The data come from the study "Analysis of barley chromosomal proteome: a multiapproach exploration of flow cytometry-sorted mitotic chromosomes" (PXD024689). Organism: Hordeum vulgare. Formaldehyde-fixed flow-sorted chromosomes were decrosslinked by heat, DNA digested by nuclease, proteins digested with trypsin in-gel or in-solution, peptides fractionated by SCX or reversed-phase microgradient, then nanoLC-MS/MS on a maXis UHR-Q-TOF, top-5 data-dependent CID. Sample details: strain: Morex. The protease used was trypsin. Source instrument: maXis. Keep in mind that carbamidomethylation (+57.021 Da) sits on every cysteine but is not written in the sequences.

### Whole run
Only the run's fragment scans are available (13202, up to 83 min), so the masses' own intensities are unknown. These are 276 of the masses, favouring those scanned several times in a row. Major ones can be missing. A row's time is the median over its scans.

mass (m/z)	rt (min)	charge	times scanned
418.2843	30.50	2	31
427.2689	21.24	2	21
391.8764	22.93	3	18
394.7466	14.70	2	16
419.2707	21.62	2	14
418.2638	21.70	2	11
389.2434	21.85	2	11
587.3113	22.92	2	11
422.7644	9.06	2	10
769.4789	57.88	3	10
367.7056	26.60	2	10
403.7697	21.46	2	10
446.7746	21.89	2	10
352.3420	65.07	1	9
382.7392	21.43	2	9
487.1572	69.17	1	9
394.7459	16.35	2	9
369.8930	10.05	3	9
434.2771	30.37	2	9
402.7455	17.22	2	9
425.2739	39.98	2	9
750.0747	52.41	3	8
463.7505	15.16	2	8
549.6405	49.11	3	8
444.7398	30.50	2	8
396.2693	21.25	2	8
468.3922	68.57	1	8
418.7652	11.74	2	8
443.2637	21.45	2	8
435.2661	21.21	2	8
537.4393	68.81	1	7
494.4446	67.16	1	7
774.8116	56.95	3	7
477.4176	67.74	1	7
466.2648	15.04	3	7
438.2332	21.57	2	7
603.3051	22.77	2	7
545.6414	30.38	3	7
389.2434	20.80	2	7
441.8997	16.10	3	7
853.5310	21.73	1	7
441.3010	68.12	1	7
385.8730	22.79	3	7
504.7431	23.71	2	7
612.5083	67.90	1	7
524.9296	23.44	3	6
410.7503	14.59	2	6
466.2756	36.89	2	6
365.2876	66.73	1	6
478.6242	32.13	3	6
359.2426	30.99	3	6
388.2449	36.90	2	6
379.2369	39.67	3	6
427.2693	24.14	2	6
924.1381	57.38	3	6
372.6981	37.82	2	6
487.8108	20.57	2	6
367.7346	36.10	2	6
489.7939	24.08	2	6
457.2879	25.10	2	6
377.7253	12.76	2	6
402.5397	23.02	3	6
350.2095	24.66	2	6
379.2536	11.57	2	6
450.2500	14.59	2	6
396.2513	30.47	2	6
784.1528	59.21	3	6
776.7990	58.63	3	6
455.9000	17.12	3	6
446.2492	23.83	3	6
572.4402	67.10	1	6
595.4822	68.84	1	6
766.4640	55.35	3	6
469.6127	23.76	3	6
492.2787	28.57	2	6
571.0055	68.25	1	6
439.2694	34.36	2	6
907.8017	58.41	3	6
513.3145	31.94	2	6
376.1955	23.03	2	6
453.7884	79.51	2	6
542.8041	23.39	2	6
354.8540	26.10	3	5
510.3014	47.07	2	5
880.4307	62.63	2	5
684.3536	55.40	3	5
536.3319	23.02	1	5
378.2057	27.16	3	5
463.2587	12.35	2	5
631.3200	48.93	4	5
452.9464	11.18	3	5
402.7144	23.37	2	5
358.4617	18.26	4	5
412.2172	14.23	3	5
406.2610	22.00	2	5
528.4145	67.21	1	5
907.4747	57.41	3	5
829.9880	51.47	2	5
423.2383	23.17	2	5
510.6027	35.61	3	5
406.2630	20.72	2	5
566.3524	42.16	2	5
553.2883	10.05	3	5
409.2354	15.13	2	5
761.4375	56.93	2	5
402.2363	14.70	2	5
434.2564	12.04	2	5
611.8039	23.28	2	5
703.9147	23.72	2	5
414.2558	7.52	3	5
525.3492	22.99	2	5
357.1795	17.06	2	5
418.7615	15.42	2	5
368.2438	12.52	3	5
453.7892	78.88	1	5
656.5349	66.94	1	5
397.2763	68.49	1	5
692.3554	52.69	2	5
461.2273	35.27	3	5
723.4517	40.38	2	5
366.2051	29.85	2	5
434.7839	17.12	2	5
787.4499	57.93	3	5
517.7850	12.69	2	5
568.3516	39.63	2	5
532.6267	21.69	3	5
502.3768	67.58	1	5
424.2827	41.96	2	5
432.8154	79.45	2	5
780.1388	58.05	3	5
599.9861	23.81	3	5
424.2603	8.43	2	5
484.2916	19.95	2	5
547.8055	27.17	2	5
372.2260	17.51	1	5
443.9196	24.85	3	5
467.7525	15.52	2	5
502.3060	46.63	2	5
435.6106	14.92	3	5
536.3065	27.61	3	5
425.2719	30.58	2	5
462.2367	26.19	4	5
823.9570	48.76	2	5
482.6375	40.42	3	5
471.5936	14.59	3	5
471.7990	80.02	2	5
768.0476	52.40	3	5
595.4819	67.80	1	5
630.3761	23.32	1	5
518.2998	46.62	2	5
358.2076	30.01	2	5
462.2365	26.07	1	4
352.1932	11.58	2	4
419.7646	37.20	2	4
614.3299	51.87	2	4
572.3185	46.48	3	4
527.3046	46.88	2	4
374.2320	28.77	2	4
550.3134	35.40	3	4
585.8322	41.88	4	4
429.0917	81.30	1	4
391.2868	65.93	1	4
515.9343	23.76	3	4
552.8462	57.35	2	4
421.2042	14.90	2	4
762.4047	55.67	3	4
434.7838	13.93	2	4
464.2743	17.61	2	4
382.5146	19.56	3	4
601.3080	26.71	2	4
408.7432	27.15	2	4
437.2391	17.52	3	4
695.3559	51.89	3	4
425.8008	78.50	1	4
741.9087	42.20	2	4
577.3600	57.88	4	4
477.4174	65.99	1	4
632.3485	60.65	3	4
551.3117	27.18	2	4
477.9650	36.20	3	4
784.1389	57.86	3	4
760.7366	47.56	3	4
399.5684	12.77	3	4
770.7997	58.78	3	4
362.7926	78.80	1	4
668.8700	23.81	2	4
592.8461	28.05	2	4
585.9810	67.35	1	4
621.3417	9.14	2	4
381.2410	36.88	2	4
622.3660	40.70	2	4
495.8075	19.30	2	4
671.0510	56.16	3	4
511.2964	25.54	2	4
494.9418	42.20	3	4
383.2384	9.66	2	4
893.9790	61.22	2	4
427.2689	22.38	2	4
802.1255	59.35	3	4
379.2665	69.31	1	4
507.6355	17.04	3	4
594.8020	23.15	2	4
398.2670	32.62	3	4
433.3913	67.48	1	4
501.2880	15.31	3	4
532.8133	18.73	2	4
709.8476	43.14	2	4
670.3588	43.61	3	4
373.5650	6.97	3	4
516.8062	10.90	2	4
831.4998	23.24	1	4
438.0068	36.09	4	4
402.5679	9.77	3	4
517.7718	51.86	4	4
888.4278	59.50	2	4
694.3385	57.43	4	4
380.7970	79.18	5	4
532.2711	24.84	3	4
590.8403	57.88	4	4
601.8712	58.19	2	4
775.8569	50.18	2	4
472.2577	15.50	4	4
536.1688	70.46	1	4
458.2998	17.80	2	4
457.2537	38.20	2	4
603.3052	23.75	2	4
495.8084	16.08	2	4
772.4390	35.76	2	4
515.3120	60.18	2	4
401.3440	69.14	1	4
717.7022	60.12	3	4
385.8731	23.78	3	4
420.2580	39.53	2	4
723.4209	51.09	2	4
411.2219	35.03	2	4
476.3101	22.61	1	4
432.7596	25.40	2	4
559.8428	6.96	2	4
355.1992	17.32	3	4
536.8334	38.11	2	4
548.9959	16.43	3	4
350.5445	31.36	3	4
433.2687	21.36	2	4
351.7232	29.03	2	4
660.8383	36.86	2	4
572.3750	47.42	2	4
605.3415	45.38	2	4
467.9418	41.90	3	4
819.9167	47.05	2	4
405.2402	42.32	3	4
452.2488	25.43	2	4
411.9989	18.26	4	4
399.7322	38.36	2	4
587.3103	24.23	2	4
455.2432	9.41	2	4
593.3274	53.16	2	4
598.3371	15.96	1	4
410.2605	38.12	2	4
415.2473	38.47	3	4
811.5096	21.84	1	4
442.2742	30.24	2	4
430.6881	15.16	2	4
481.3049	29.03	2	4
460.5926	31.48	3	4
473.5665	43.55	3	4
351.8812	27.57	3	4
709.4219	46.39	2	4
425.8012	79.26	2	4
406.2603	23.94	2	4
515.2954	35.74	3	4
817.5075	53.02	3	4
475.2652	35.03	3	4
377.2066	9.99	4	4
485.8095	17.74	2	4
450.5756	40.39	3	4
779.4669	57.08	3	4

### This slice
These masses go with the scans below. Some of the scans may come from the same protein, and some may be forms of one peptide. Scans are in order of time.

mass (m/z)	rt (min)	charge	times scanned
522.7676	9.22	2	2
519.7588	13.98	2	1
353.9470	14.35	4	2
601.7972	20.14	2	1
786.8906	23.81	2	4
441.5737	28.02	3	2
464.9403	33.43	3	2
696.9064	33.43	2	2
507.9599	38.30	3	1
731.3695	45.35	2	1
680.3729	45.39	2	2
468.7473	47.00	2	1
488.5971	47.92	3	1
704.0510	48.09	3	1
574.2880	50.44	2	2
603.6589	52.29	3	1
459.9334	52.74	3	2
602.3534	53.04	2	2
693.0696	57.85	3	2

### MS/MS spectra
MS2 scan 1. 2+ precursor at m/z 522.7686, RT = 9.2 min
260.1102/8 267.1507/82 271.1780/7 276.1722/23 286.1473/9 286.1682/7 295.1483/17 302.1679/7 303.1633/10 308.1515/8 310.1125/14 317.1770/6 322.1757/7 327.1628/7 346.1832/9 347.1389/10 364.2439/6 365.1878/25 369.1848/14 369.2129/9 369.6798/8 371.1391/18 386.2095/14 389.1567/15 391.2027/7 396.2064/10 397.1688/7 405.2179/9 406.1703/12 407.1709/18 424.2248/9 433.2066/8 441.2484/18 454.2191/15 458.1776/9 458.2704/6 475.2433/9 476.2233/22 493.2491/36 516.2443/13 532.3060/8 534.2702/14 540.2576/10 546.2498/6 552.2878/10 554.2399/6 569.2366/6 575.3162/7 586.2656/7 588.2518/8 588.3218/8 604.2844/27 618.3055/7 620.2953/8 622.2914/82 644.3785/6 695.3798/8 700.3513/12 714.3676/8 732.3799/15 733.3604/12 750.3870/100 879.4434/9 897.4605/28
Proposed sequence: FFKEQMSK (near certain, 99%)
Interpreted peaks:
| m/z | ion |
|---|---|
| 365.1878 | y3+ |
| 493.2491 | y4+ |
| 622.2914 | y5+ |
| 750.3870 | y6+ |
| 897.4605 | y7+ |
| 295.1483 | b2+ |
| 552.2878 | b4+ |
| 475.2433 | y4-H2O+ |
| 476.2233 | y4-NH3+ |
| 604.2844 | y5-H2O+ |
| 732.3799 | y6-H2O+ |
| 733.3604 | y6-NH3+ |
| 879.4434 | y7-H2O+ |
| 534.2702 | b4-H2O+ |
| 267.1507 | a2+ |
| 260.1102 | int. QM |
| 276.1722 | int. FK |
| 386.2095 | int. KEQ |
| 405.2179 | int. FKE |

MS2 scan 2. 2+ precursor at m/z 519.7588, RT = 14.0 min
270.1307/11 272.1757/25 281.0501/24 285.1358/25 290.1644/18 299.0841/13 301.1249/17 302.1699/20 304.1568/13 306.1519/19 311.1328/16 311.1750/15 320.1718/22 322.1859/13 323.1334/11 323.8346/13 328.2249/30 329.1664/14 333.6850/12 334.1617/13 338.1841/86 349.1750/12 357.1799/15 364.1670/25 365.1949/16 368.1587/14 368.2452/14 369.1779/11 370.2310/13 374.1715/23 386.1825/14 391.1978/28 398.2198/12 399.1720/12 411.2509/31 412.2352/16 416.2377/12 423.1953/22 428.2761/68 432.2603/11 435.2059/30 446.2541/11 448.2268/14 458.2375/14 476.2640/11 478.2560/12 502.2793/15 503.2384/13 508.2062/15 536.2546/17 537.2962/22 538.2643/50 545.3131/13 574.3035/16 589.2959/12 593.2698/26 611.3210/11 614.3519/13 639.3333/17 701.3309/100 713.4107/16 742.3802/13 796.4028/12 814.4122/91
Proposed sequence: SHLYFSER (near certain, 99%)
Interpreted peaks:
| m/z | ion |
|---|---|
| 391.1978 | y3+ |
| 538.2643 | y4+ |
| 701.3309 | y5+ |
| 814.4122 | y6+ |
| 338.1841 | b3+ |
| 374.1715 | y3-NH3+ |
| 796.4028 | y6-H2O+ |
| 320.1718 | b3-H2O+ |

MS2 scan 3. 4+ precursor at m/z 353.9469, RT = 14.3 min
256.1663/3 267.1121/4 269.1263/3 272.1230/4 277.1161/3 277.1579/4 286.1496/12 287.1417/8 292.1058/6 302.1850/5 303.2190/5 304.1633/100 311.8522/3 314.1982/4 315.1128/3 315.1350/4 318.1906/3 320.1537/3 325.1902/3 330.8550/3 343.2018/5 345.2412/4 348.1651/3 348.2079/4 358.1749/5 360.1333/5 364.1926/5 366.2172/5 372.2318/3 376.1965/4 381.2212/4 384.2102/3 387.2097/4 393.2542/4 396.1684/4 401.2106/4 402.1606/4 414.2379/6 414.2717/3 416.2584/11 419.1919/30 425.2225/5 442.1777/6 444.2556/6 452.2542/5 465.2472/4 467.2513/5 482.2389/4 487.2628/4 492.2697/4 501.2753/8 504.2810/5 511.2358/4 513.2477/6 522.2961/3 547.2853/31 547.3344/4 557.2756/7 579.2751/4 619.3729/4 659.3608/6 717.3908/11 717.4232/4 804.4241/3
Proposed sequence: none found

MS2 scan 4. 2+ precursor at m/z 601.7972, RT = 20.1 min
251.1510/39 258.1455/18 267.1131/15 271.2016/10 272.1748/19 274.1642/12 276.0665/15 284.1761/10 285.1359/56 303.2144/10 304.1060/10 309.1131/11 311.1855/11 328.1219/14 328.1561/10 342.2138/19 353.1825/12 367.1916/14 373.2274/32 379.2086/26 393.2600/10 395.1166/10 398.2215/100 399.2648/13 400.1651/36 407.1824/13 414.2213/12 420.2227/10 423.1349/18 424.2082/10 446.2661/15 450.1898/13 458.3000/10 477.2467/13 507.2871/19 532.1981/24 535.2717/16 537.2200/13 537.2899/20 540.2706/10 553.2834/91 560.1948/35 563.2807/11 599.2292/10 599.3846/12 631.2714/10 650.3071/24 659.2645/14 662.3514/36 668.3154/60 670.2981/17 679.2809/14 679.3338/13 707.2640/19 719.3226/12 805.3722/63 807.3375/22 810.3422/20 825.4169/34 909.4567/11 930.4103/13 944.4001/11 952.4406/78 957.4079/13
Proposed sequence: LHFHDCFVK (near certain, 99%)
Interpreted peaks:
| m/z | ion |
|---|---|
| 553.2834 | y4+ |
| 668.3154 | y5+ |
| 805.3722 | y6+ |
| 952.4406 | y7+ |
| 251.1510 | b2+ |
| 398.2215 | b3+ |
| 650.3071 | b5+ |
| 810.3422 | b6+ |
| 957.4079 | b7+ |
| 535.2717 | y4-H2O+ |
| 400.1651 | int. FHD |
| 423.1349 | int. DCF |
| 537.2200 | int. HFHD |
| 560.1948 | int. FHDC |

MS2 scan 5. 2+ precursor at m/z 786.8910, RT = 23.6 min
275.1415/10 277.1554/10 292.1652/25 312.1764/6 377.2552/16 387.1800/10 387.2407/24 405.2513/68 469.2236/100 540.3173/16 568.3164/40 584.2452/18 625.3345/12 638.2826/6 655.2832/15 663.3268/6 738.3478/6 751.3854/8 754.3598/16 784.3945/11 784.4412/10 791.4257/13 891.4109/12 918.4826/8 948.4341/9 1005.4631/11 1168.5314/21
Proposed sequence: no reliable match

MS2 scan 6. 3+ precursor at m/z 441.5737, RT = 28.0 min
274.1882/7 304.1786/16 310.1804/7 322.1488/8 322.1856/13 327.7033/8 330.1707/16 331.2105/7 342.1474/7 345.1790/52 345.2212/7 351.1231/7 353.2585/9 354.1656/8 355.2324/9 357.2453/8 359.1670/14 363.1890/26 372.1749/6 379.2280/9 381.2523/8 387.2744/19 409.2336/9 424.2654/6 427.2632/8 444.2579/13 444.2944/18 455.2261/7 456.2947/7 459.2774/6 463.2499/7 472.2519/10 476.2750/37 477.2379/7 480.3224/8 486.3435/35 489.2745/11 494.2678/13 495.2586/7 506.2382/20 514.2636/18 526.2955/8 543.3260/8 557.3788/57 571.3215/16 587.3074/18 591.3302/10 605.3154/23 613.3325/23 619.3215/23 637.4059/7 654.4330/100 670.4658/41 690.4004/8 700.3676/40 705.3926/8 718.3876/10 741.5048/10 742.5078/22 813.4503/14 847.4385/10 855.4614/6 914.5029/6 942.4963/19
Proposed sequence: FSDRLVEIESK (near certain, 99%)
Interpreted peaks:
| m/z | ion |
|---|---|
| 363.1890 | y3+ |
| 476.2750 | y4+ |
| 605.3154 | y5+ |
| 409.2336 | y7++ |
| 506.2382 | b4+ |
| 619.3215 | b5+ |
| 718.3876 | b6+ |
| 847.4385 | b7+ |
| 345.1790 | y3-H2O+ |
| 587.3074 | y5-H2O+ |
| 942.4963 | b8-H2O+ |
| 472.2519 | b8-NH3++ |
| 591.3302 | a5+ |
| 690.4004 | a6+ |
| 354.1656 | int. EIE-H2O |
| 359.1670 | int. SDR |
| 372.1749 | int. EIE |

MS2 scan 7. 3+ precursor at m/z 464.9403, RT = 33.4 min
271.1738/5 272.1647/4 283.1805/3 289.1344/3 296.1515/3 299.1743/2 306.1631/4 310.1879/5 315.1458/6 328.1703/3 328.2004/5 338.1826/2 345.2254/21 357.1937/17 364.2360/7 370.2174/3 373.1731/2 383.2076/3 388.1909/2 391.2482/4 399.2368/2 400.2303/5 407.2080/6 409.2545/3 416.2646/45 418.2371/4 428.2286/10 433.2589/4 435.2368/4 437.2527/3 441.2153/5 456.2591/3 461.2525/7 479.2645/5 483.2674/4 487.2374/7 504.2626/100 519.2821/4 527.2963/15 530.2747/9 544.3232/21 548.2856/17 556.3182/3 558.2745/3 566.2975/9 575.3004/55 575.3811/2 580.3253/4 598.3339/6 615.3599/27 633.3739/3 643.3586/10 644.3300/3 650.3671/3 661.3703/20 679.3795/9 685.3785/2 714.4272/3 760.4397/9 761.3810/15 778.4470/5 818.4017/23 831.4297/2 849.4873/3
Proposed sequence: EIVHSIVAQAVAR (near certain, 99%)
Interpreted peaks:
| m/z | ion |
|---|---|
| 345.2254 | y3+ |
| 416.2646 | y4+ |
| 544.3232 | y5+ |
| 615.3599 | y6+ |
| 714.4272 | y7+ |
| 479.2645 | b4+ |
| 566.2975 | b5+ |
| 679.3795 | b6+ |
| 778.4470 | b7+ |
| 849.4873 | b8+ |
| 328.2004 | y3-NH3+ |
| 399.2368 | y4-NH3+ |
| 527.2963 | y5-NH3+ |
| 598.3339 | y6-NH3+ |
| 461.2525 | b4-H2O+ |
| 548.2856 | b5-H2O+ |
| 661.3703 | b6-H2O+ |
| 760.4397 | b7-H2O+ |
| 299.1743 | int. VAQ |
| 338.1826 | int. HSI |
| 437.2527 | int. IVHS |

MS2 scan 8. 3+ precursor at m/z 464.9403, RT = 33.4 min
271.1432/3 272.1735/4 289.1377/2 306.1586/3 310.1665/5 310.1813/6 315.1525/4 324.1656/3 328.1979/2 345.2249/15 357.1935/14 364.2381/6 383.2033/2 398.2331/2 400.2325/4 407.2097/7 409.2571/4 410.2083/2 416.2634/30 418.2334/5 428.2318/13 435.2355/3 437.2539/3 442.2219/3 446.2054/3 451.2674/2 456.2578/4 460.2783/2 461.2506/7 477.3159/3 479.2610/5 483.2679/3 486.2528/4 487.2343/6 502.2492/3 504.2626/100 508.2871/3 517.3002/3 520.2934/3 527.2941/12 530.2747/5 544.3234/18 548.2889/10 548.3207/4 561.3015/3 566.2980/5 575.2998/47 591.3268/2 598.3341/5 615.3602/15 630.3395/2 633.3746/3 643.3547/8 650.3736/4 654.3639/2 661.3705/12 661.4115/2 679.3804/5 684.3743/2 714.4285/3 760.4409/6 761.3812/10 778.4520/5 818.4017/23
The same precursor as scan 7 and at about the same time. The peaks in common include that scan's b5+, b6+, b7+, y3+, y4+, y5+, y6+ and y7+.
Proposed sequence: EIVHSIVAQAVAR (near certain, 99%)
Interpreted peaks:
| m/z | ion |
|---|---|
| 345.2249 | y3+ |
| 416.2634 | y4+ |
| 544.3234 | y5+ |
| 615.3602 | y6+ |
| 714.4285 | y7+ |
| 479.2610 | b4+ |
| 566.2980 | b5+ |
| 679.3804 | b6+ |
| 778.4520 | b7+ |
| 328.1979 | y3-NH3+ |
| 527.2941 | y5-NH3+ |
| 598.3341 | y6-NH3+ |
| 517.3002 | y10-H2O++ |
| 461.2506 | b4-H2O+ |
| 548.2889 | b5-H2O+ |
| 661.3705 | b6-H2O+ |
| 760.4409 | b7-H2O+ |
| 451.2674 | a4+ |
| 271.1432 | int. AQA |
| 306.1586 | int. VHS-H2O |
| 324.1656 | int. VHS |
| 437.2539 | int. IVHS |

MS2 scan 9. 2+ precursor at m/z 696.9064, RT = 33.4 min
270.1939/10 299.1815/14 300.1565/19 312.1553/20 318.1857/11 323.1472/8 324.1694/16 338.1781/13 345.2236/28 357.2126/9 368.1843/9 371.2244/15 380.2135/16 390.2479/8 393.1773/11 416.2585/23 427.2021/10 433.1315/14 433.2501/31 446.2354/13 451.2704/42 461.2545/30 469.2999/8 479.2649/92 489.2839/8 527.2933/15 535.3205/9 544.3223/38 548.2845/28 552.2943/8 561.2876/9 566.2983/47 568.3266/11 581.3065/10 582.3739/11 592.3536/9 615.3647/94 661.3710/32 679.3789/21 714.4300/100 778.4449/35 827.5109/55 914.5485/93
The same neutral mass as scan 7, at another charge and at about the same time. Recurring here: that scan's b5+, b6+, b7+, y3+, y4+, y5+, y6+ and y7+.
Proposed sequence: EIVHSIVAQAVAR (near certain, 99%)
Interpreted peaks:
| m/z | ion |
|---|---|
| 345.2236 | y3+ |
| 416.2585 | y4+ |
| 544.3223 | y5+ |
| 615.3647 | y6+ |
| 714.4300 | y7+ |
| 827.5109 | y8+ |
| 914.5485 | y9+ |
| 479.2649 | b4+ |
| 566.2983 | b5+ |
| 679.3789 | b6+ |
| 778.4449 | b7+ |
| 489.2839 | b9++ |
| 527.2933 | y5-NH3+ |
| 461.2545 | b4-H2O+ |
| 548.2845 | b5-H2O+ |
| 661.3710 | b6-H2O+ |
| 451.2704 | a4+ |
| 324.1694 | int. VHS |

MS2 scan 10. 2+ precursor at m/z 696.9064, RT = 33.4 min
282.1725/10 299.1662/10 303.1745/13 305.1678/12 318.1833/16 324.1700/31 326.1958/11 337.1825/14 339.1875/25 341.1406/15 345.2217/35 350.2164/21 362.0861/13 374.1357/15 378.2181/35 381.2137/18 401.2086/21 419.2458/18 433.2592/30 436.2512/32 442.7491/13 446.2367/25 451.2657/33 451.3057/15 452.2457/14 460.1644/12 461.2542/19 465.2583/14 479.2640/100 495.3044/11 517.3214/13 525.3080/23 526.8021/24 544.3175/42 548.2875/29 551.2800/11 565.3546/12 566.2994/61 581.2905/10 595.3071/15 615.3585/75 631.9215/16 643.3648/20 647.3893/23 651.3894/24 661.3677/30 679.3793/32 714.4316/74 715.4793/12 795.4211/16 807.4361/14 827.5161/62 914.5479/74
The same precursor as scan 9 and at about the same time. Shared peaks include scan 9's b5+, b6+, y3+, y5+, y6+, y7+, y8+ and y9+.
Proposed sequence: EIVHSIVAQAVAR (near certain, 99%)
Interpreted peaks:
| m/z | ion |
|---|---|
| 345.2217 | y3+ |
| 544.3175 | y5+ |
| 615.3585 | y6+ |
| 714.4316 | y7+ |
| 827.5161 | y8+ |
| 914.5479 | y9+ |
| 479.2640 | b4+ |
| 566.2994 | b5+ |
| 679.3793 | b6+ |
| 461.2542 | b4-H2O+ |
| 548.2875 | b5-H2O+ |
| 661.3677 | b6-H2O+ |
| 451.2657 | a4+ |
| 651.3894 | a6+ |
| 324.1700 | int. VHS |

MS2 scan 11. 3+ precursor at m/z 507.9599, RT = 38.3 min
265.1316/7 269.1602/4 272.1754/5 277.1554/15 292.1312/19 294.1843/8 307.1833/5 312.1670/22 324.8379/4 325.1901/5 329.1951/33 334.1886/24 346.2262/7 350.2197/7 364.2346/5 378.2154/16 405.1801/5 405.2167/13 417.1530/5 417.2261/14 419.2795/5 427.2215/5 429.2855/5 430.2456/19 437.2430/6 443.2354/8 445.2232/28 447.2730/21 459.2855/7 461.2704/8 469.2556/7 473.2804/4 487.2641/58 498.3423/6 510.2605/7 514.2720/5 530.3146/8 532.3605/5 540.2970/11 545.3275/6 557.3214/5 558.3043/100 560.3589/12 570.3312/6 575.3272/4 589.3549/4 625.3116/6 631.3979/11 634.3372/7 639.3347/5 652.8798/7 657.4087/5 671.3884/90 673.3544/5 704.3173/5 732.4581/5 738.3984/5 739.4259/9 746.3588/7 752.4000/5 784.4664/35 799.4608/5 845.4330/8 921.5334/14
Proposed sequence: LYQPVHLLAGTPGR (near certain, 99%)
Interpreted peaks:
| m/z | ion |
|---|---|
| 329.1951 | y3+ |
| 430.2456 | y4+ |
| 487.2641 | y5+ |
| 558.3043 | y6+ |
| 671.3884 | y7+ |
| 784.4664 | y8+ |
| 921.5334 | y9+ |
| 461.2704 | y9++ |
| 277.1554 | b2+ |
| 405.2167 | b3+ |
| 738.3984 | b6+ |
| 312.1670 | y3-NH3+ |
| 469.2556 | y5-H2O+ |
| 540.2970 | y6-H2O+ |
| 292.1312 | int. YQ |
| 325.1901 | int. QPV |
| 334.1886 | int. PVH |
| 350.2197 | int. VHL |
| 364.2346 | int. HLL |
| 447.2730 | int. PVHL |
| 560.3589 | int. PVHLL |
| 631.3979 | int. PVHLLA |

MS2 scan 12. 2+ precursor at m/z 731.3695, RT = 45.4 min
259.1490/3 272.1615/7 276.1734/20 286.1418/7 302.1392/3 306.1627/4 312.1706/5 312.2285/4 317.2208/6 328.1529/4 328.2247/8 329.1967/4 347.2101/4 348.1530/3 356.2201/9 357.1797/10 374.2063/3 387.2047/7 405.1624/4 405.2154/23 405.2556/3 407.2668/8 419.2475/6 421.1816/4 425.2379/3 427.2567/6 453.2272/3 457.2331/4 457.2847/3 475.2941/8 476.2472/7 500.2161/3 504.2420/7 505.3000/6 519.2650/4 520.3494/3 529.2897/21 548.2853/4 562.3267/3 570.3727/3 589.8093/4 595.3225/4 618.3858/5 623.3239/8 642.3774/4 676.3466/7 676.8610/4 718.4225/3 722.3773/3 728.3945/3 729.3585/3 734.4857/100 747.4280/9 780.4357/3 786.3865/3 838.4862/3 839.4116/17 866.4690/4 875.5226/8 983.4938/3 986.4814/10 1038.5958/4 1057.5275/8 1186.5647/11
Proposed sequence: FKEAFYQELMR (near certain, 99%)
Interpreted peaks:
| m/z | ion |
|---|---|
| 306.1627 | y2+ |
| 419.2475 | y3+ |
| 548.2853 | y4+ |
| 676.3466 | y5+ |
| 839.4116 | y6+ |
| 986.4814 | y7+ |
| 1057.5275 | y8+ |
| 1186.5647 | y9+ |
| 276.1734 | b2+ |
| 405.2154 | b3+ |
| 476.2472 | b4+ |
| 623.3239 | b5+ |
| 312.1706 | b5++ |
| 786.3865 | b6+ |
| 259.1490 | b2-NH3+ |
| 387.2047 | b3-H2O+ |

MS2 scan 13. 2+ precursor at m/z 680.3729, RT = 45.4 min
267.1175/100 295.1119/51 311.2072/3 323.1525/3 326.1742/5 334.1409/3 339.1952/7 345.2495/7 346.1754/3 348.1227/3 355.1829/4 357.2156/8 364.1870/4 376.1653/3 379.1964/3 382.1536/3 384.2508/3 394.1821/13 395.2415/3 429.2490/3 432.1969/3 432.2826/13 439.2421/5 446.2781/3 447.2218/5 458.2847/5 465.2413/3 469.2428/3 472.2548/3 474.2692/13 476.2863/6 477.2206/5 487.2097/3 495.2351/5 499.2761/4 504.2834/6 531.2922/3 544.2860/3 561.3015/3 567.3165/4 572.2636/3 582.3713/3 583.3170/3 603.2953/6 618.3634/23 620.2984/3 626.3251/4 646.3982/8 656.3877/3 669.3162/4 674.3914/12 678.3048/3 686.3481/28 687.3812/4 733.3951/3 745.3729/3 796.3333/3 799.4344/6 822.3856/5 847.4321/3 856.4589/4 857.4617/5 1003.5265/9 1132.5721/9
Proposed sequence: KVEFGLPDLEGR (near certain, 99%)
Interpreted peaks:
| m/z | ion |
|---|---|
| 474.2692 | y4+ |
| 686.3481 | y6+ |
| 799.4344 | y7+ |
| 856.4589 | y8+ |
| 1003.5265 | y9+ |
| 1132.5721 | y10+ |
| 357.2156 | b3+ |
| 504.2834 | b4+ |
| 561.3015 | b5+ |
| 674.3914 | b6+ |
| 572.2636 | y5-NH3+ |
| 669.3162 | y6-NH3+ |
| 476.2863 | a4+ |
| 646.3982 | a6+ |
| 326.1742 | int. LPD |
| 334.1409 | int. EFG |
Probable second peptide in the scan: MYVTMDRYENDWSVVK, 3+, precursor 679.32. Ions: b2+ 295.1119, y3+ 345.2495, b3+ 394.1821, y4+ 432.2826, y5+ 618.3634, y6+ 733.3951, y7+ 847.4321

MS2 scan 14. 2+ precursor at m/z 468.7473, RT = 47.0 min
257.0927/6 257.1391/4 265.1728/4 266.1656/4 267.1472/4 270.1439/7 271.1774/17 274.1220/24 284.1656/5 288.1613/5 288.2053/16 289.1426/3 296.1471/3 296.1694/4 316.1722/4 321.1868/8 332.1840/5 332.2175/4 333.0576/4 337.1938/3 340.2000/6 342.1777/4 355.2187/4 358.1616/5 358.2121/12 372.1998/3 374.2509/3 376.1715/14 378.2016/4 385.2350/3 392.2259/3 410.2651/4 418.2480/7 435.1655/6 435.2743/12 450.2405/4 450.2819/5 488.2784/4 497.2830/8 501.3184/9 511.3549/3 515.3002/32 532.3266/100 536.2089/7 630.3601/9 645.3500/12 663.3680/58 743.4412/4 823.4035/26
Proposed sequence: LCMPFIR (near certain, 99%)
Interpreted peaks:
| m/z | ion |
|---|---|
| 288.2053 | y2+ |
| 435.2743 | y3+ |
| 532.3266 | y4+ |
| 663.3680 | y5+ |
| 332.1840 | y5++ |
| 823.4035 | y6+ |
| 274.1220 | b2+ |
| 271.1774 | y2-NH3+ |
| 418.2480 | y3-NH3+ |
| 515.3002 | y4-NH3+ |
| 358.2121 | int. PFI |
| 376.1715 | int. MPF |

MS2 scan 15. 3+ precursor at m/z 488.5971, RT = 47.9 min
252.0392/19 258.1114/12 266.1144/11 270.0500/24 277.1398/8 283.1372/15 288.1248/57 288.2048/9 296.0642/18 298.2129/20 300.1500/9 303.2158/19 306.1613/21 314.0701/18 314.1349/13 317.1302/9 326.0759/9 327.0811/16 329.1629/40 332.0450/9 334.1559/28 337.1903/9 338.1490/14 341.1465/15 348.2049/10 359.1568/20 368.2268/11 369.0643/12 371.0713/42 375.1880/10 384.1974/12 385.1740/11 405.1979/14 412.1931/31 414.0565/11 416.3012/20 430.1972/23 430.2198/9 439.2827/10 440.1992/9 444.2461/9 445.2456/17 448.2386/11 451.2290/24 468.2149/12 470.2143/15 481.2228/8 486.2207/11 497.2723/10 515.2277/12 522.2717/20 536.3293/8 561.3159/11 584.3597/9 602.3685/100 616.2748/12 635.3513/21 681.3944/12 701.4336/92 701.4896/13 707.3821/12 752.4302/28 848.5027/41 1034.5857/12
Proposed sequence: TGEAAWFVDAIKR (near certain, 99%)
Interpreted peaks:
| m/z | ion |
|---|---|
| 303.2158 | y2+ |
| 416.3012 | y3+ |
| 602.3685 | y5+ |
| 701.4336 | y6+ |
| 848.5027 | y7+ |
| 1034.5857 | y8+ |
| 288.1248 | b3+ |
| 359.1568 | b4+ |
| 430.1972 | b5+ |
| 616.2748 | b6+ |
| 584.3597 | y5-H2O+ |
| 341.1465 | b4-H2O+ |
| 258.1114 | int. GEA |
| 329.1629 | int. AAW |
| 405.1979 | int. AWF |

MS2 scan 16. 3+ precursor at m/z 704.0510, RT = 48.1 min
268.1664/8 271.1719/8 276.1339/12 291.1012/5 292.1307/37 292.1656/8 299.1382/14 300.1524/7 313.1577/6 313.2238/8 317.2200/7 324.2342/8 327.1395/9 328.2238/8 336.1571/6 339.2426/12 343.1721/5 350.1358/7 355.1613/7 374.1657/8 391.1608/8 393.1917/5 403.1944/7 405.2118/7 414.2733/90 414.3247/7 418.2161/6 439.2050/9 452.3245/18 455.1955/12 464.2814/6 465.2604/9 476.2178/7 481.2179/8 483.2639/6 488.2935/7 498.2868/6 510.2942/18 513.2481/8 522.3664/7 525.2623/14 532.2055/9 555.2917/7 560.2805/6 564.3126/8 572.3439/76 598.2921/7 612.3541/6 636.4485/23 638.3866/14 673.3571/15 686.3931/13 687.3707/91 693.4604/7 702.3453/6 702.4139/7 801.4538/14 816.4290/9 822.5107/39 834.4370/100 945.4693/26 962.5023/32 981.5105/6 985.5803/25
Proposed sequence: AIKPILGEYYQFDGTPVAK (near certain, 99%)
Interpreted peaks:
| m/z | ion |
|---|---|
| 317.2200 | y3+ |
| 414.2733 | y4+ |
| 572.3439 | y6+ |
| 687.3707 | y7+ |
| 834.4370 | y8+ |
| 962.5023 | y9+ |
| 313.2238 | b3+ |
| 636.4485 | b6+ |
| 693.4604 | b7+ |
| 822.5107 | b8+ |
| 985.5803 | b9+ |
| 498.2868 | y5-NH3+ |
| 816.4290 | y8-H2O+ |
| 945.4693 | y9-NH3+ |
| 268.1664 | int. PVA |
| 276.1339 | int. QF |
| 292.1307 | int. YQ |
| 339.2426 | int. IKP |
| 350.1358 | int. GEY |
| 391.1608 | int. QFD |
| 452.3245 | int. IKPI |
| 455.1955 | int. YYQ |
| 510.2942 | int. PILGE |
| 673.3571 | int. PILGEY |

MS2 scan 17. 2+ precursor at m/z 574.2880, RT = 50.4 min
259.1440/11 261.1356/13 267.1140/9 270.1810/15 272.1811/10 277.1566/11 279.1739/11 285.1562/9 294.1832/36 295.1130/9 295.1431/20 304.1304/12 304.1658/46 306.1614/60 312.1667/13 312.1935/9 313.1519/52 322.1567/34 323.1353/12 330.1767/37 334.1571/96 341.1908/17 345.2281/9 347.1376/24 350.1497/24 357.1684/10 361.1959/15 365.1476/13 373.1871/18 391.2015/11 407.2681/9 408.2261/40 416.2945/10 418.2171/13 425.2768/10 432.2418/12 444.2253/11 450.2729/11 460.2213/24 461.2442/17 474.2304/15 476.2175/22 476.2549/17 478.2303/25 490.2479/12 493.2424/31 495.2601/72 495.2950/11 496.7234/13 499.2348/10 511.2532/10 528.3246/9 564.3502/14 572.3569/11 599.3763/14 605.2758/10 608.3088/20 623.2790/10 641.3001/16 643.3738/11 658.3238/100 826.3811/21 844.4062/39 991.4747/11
Proposed sequence: GVFWYSNKF (near certain, 99%)
Interpreted peaks:
| m/z | ion |
|---|---|
| 294.1832 | y2+ |
| 408.2261 | y3+ |
| 495.2601 | y4+ |
| 658.3238 | y5+ |
| 844.4062 | y6+ |
| 991.4747 | y7+ |
| 304.1658 | b3+ |
| 490.2479 | b4+ |
| 277.1566 | y2-NH3+ |
| 391.2015 | y3-NH3+ |
| 478.2303 | y4-NH3+ |
| 641.3001 | y5-NH3+ |
| 312.1667 | int. SNK-H2O |
| 330.1767 | int. SNK |
| 347.1376 | int. YSN-H2O |
| 365.1476 | int. YSN |
| 493.2424 | int. YSNK |

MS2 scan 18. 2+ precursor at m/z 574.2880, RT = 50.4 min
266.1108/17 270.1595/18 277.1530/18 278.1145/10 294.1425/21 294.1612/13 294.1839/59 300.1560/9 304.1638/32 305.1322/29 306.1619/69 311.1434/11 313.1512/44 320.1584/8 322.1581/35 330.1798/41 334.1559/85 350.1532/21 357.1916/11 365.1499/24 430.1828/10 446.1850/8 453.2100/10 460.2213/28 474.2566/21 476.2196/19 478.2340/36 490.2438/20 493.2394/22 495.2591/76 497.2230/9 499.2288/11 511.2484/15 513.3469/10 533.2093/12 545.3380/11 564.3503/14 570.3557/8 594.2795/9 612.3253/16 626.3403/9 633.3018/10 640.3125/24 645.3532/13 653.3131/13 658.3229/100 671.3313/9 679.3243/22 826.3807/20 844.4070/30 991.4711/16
The same precursor as scan 17 and at about the same time. Shared peaks include that scan's b3+, b4+, y2+, y4+, y5+, y6+ and y7+.
Proposed sequence: GVFWYSNKF (near certain, 99%)
Interpreted peaks:
| m/z | ion |
|---|---|
| 294.1839 | y2+ |
| 495.2591 | y4+ |
| 658.3229 | y5+ |
| 844.4070 | y6+ |
| 991.4711 | y7+ |
| 304.1638 | b3+ |
| 490.2438 | b4+ |
| 653.3131 | b5+ |
| 277.1530 | y2-NH3+ |
| 478.2340 | y4-NH3+ |
| 640.3125 | y5-H2O+ |
| 826.3807 | y6-H2O+ |
| 330.1798 | int. SNK |
| 365.1499 | int. YSN |
| 493.2394 | int. YSNK |
| 497.2230 | int. FWY |

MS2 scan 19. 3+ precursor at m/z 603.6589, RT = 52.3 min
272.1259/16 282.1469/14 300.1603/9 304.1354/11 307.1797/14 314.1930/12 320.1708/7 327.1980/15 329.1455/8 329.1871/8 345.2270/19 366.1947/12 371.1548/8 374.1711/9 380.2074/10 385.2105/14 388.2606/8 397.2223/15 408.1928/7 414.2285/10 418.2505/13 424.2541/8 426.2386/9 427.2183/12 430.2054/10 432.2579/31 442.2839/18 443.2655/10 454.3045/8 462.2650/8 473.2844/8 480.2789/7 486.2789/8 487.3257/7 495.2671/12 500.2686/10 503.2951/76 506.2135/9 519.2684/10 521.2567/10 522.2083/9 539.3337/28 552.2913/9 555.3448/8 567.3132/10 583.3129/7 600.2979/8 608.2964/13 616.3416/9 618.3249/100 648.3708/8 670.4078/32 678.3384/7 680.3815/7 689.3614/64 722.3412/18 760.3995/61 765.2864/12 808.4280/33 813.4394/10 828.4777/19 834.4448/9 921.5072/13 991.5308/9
Proposed sequence: SLLDHLELQAADASGLR (near certain, 99%)
Interpreted peaks:
| m/z | ion |
|---|---|
| 345.2270 | y3+ |
| 432.2579 | y4+ |
| 503.2951 | y5+ |
| 618.3249 | y6+ |
| 689.3614 | y7+ |
| 760.3995 | y8+ |
| 808.4280 | b7+ |
| 921.5072 | b8+ |
| 552.2913 | b10-NH3++ |
| 329.1455 | int. AADA |

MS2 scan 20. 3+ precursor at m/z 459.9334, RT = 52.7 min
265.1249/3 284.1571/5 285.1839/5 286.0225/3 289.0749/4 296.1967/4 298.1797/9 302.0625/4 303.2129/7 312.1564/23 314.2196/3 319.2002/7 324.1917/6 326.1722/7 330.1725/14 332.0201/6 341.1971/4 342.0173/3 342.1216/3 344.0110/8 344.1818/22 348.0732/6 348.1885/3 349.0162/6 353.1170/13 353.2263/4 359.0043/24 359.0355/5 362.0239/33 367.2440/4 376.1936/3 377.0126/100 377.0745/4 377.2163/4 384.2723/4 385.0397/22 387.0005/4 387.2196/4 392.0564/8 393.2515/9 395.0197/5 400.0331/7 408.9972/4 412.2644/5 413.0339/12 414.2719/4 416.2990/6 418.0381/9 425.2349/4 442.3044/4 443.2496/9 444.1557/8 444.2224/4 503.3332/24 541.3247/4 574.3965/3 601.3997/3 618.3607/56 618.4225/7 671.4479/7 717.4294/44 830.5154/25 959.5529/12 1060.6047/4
Proposed sequence: AFVTELVDSLKR (near certain, 99%)
Interpreted peaks:
| m/z | ion |
|---|---|
| 303.2129 | y2+ |
| 416.2990 | y3+ |
| 503.3332 | y4+ |
| 618.3607 | y5+ |
| 717.4294 | y6+ |
| 830.5154 | y7+ |
| 959.5529 | y8+ |
| 1060.6047 | y9+ |
| 326.1722 | int. TEL-H2O |
| 344.1818 | int. TEL |
| 443.2496 | int. VTEL |

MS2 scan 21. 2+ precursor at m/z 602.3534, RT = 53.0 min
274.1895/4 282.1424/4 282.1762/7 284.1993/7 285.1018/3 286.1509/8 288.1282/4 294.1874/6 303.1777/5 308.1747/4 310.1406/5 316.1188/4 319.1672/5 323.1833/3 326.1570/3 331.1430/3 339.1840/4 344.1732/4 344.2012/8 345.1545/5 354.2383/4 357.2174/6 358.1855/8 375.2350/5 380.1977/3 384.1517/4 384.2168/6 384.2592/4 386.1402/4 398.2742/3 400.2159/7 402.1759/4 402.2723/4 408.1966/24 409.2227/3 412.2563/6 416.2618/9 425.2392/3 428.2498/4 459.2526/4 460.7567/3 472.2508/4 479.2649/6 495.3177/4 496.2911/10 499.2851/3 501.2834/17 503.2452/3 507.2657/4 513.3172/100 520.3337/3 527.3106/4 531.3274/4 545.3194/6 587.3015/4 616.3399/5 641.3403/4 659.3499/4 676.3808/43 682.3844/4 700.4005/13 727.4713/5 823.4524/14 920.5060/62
Proposed sequence: ALVPFYPLAGR (near certain, 99%)
Interpreted peaks:
| m/z | ion |
|---|---|
| 303.1777 | y3+ |
| 416.2618 | y4+ |
| 513.3172 | y5+ |
| 676.3808 | y6+ |
| 823.4524 | y7+ |
| 920.5060 | y8+ |
| 460.7567 | y8++ |
| 284.1993 | b3+ |
| 286.1509 | y3-NH3+ |
| 496.2911 | y5-NH3+ |
| 659.3499 | y6-NH3+ |
| 344.2012 | int. VPF |
| 408.1966 | int. PFY |
| 507.2657 | int. VPFY |

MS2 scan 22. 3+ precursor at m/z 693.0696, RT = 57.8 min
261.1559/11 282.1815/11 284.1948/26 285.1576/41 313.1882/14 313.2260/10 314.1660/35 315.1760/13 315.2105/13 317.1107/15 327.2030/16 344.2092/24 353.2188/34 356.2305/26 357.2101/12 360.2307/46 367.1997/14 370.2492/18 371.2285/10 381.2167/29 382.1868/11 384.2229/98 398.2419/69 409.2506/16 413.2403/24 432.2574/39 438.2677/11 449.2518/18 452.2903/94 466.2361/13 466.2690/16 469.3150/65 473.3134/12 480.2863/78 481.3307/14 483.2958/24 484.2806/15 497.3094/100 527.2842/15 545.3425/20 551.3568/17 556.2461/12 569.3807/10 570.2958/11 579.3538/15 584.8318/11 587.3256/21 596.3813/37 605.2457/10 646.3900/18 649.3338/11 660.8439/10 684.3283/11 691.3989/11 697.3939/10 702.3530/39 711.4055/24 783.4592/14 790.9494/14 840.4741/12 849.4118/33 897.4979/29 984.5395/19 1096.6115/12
Proposed sequence: LGLNVVDVVALSGGHTIGLSR (near certain, 99%)
Interpreted peaks:
| m/z | ion |
|---|---|
| 432.2574 | y4+ |
| 545.3425 | y5+ |
| 646.3900 | y6+ |
| 783.4592 | y7+ |
| 840.4741 | y8+ |
| 897.4979 | y9+ |
| 449.2518 | y9++ |
| 984.5395 | y10+ |
| 584.8318 | y12++ |
| 790.9494 | y16++ |
| 284.1948 | b3+ |
| 398.2419 | b4+ |
| 497.3094 | b5+ |
| 596.3813 | b6+ |
| 711.4055 | b7+ |
| 381.2167 | b4-NH3+ |
| 480.2863 | b5-NH3+ |
| 579.3538 | b6-NH3+ |
| 370.2492 | a4+ |
| 469.3150 | a5+ |
| 285.1576 | int. GLN |
| 313.1882 | int. NVV |
| 327.2030 | int. LNV |
| 371.2285 | int. VALS |
| 413.2403 | int. VVDV |

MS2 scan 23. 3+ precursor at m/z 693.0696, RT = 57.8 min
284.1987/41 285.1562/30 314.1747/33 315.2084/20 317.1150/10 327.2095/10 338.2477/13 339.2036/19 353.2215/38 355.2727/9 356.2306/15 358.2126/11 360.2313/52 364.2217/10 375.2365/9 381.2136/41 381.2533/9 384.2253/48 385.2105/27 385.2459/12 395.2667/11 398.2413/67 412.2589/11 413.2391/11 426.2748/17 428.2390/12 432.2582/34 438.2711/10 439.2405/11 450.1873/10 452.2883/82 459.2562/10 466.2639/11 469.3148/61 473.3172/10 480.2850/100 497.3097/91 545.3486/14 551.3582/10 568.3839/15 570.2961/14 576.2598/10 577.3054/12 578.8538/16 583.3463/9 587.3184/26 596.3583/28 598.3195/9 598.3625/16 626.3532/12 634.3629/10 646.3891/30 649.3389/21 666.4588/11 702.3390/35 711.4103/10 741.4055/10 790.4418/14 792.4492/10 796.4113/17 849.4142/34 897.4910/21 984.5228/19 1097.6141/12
Same precursor as scan 22 and at about the same time. The peaks in common include scan 22's b4+, b5+, b7+, y4+, y5+, y6+, y9+ and y10+.
Proposed sequence: LGLNVVDVVALSGGHTIGLSR (near certain, 99%)
Interpreted peaks:
| m/z | ion |
|---|---|
| 375.2365 | y3+ |
| 432.2582 | y4+ |
| 545.3486 | y5+ |
| 646.3891 | y6+ |
| 897.4910 | y9+ |
| 984.5228 | y10+ |
| 1097.6141 | y11+ |
| 634.3629 | y13++ |
| 741.4055 | y15++ |
| 284.1987 | b3+ |
| 398.2413 | b4+ |
| 497.3097 | b5+ |
| 711.4103 | b7+ |
| 358.2126 | y3-NH3+ |
| 381.2136 | b4-NH3+ |
| 480.2850 | b5-NH3+ |
| 469.3148 | a5+ |
| 285.1562 | int. GLN |
| 314.1747 | int. VVD |
| 384.2253 | int. GLNV |
| 385.2105 | int. DVVA |
| 385.2459 | int. TIGL |
| 413.2391 | int. VVDV |
| 426.2748 | int. LNVV |

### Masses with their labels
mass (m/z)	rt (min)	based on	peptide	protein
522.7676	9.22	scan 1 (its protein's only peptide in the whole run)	FFKEQMSK	V-type proton ATPase subunit a (F2D218) (rests on one peptide)
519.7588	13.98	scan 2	SHLYFSER	Peroxidase (A0A8I7B8P2)
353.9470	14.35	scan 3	unassigned	-
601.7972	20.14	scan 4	LHFHDCFVK	Peroxidase (A0A8I6WYJ4)
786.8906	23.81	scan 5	unassigned	-
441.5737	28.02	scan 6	FSDRLVEIESK	LOX1.1
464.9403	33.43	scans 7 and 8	EIVHSIVAQAVAR	Peroxidase (A0A8I6WYJ4)
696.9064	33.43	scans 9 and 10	EIVHSIVAQAVAR	Peroxidase (A0A8I6WYJ4)
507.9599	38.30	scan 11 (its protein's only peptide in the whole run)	LYQPVHLLAGTPGR	RNA helicase (F2D009) (rests on one peptide)
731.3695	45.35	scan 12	FKEAFYQELMR	Uncharacterized protein (A0A8I6YSR5)
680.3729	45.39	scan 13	KVEFGLPDLEGR	AAA+ ATPase domain-containing protein (A0A8I6YJY3)
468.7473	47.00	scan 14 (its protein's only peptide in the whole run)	LCMPFIR	leucine--tRNA ligase (A0A8I6WY90) (rests on one peptide)
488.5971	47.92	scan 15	TGEAAWFVDAIKR	Peroxidase (A0A8I7B8P2)
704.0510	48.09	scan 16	AIKPILGEYYQFDGTPVAK	Predicted protein (F2CUY0)
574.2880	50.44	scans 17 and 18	GVFWYSNKF	Predicted protein (F2CUY0)
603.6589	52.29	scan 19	SLLDHLELQAADASGLR	Uncharacterized protein (A0A8I6YSR5)
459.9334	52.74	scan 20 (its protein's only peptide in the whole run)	AFVTELVDSLKR	Aldehyde dehydrogenase (F2E3L5) (rests on one peptide)
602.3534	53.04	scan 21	ALVPFYPLAGR	Uncharacterized protein (A0A8I6YSR5)
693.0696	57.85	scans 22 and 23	LGLNVVDVVALSGGHTIGLSR	Peroxidase (A0A8I6WYJ4)

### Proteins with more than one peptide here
- Scans 2 and 15: 2 peptides of Peroxidase (LOC123431316, A0A8I7B8P2). These scans cover residues 93-100 and 220-232 of its 340 residues.
- Scans 4, 7, 8, 9, 10, 22 and 23: 3 peptides of Peroxidase (LOC123439773, A0A8I6WYJ4). These scans cover residues 46-58, 69-77 and 185-205 of its 335 residues.
- Scans 12, 19 and 21: 3 peptides of Uncharacterized protein (LOC123409667, A0A8I6YSR5). These scans cover residues 93-103, 362-378 and 449-459 of its 459 residues.
- Scans 16, 17 and 18: 2 peptides of Predicted protein (LOC123405501, F2CUY0). These scans cover residues 342-360 and 379-387 of its 387 residues.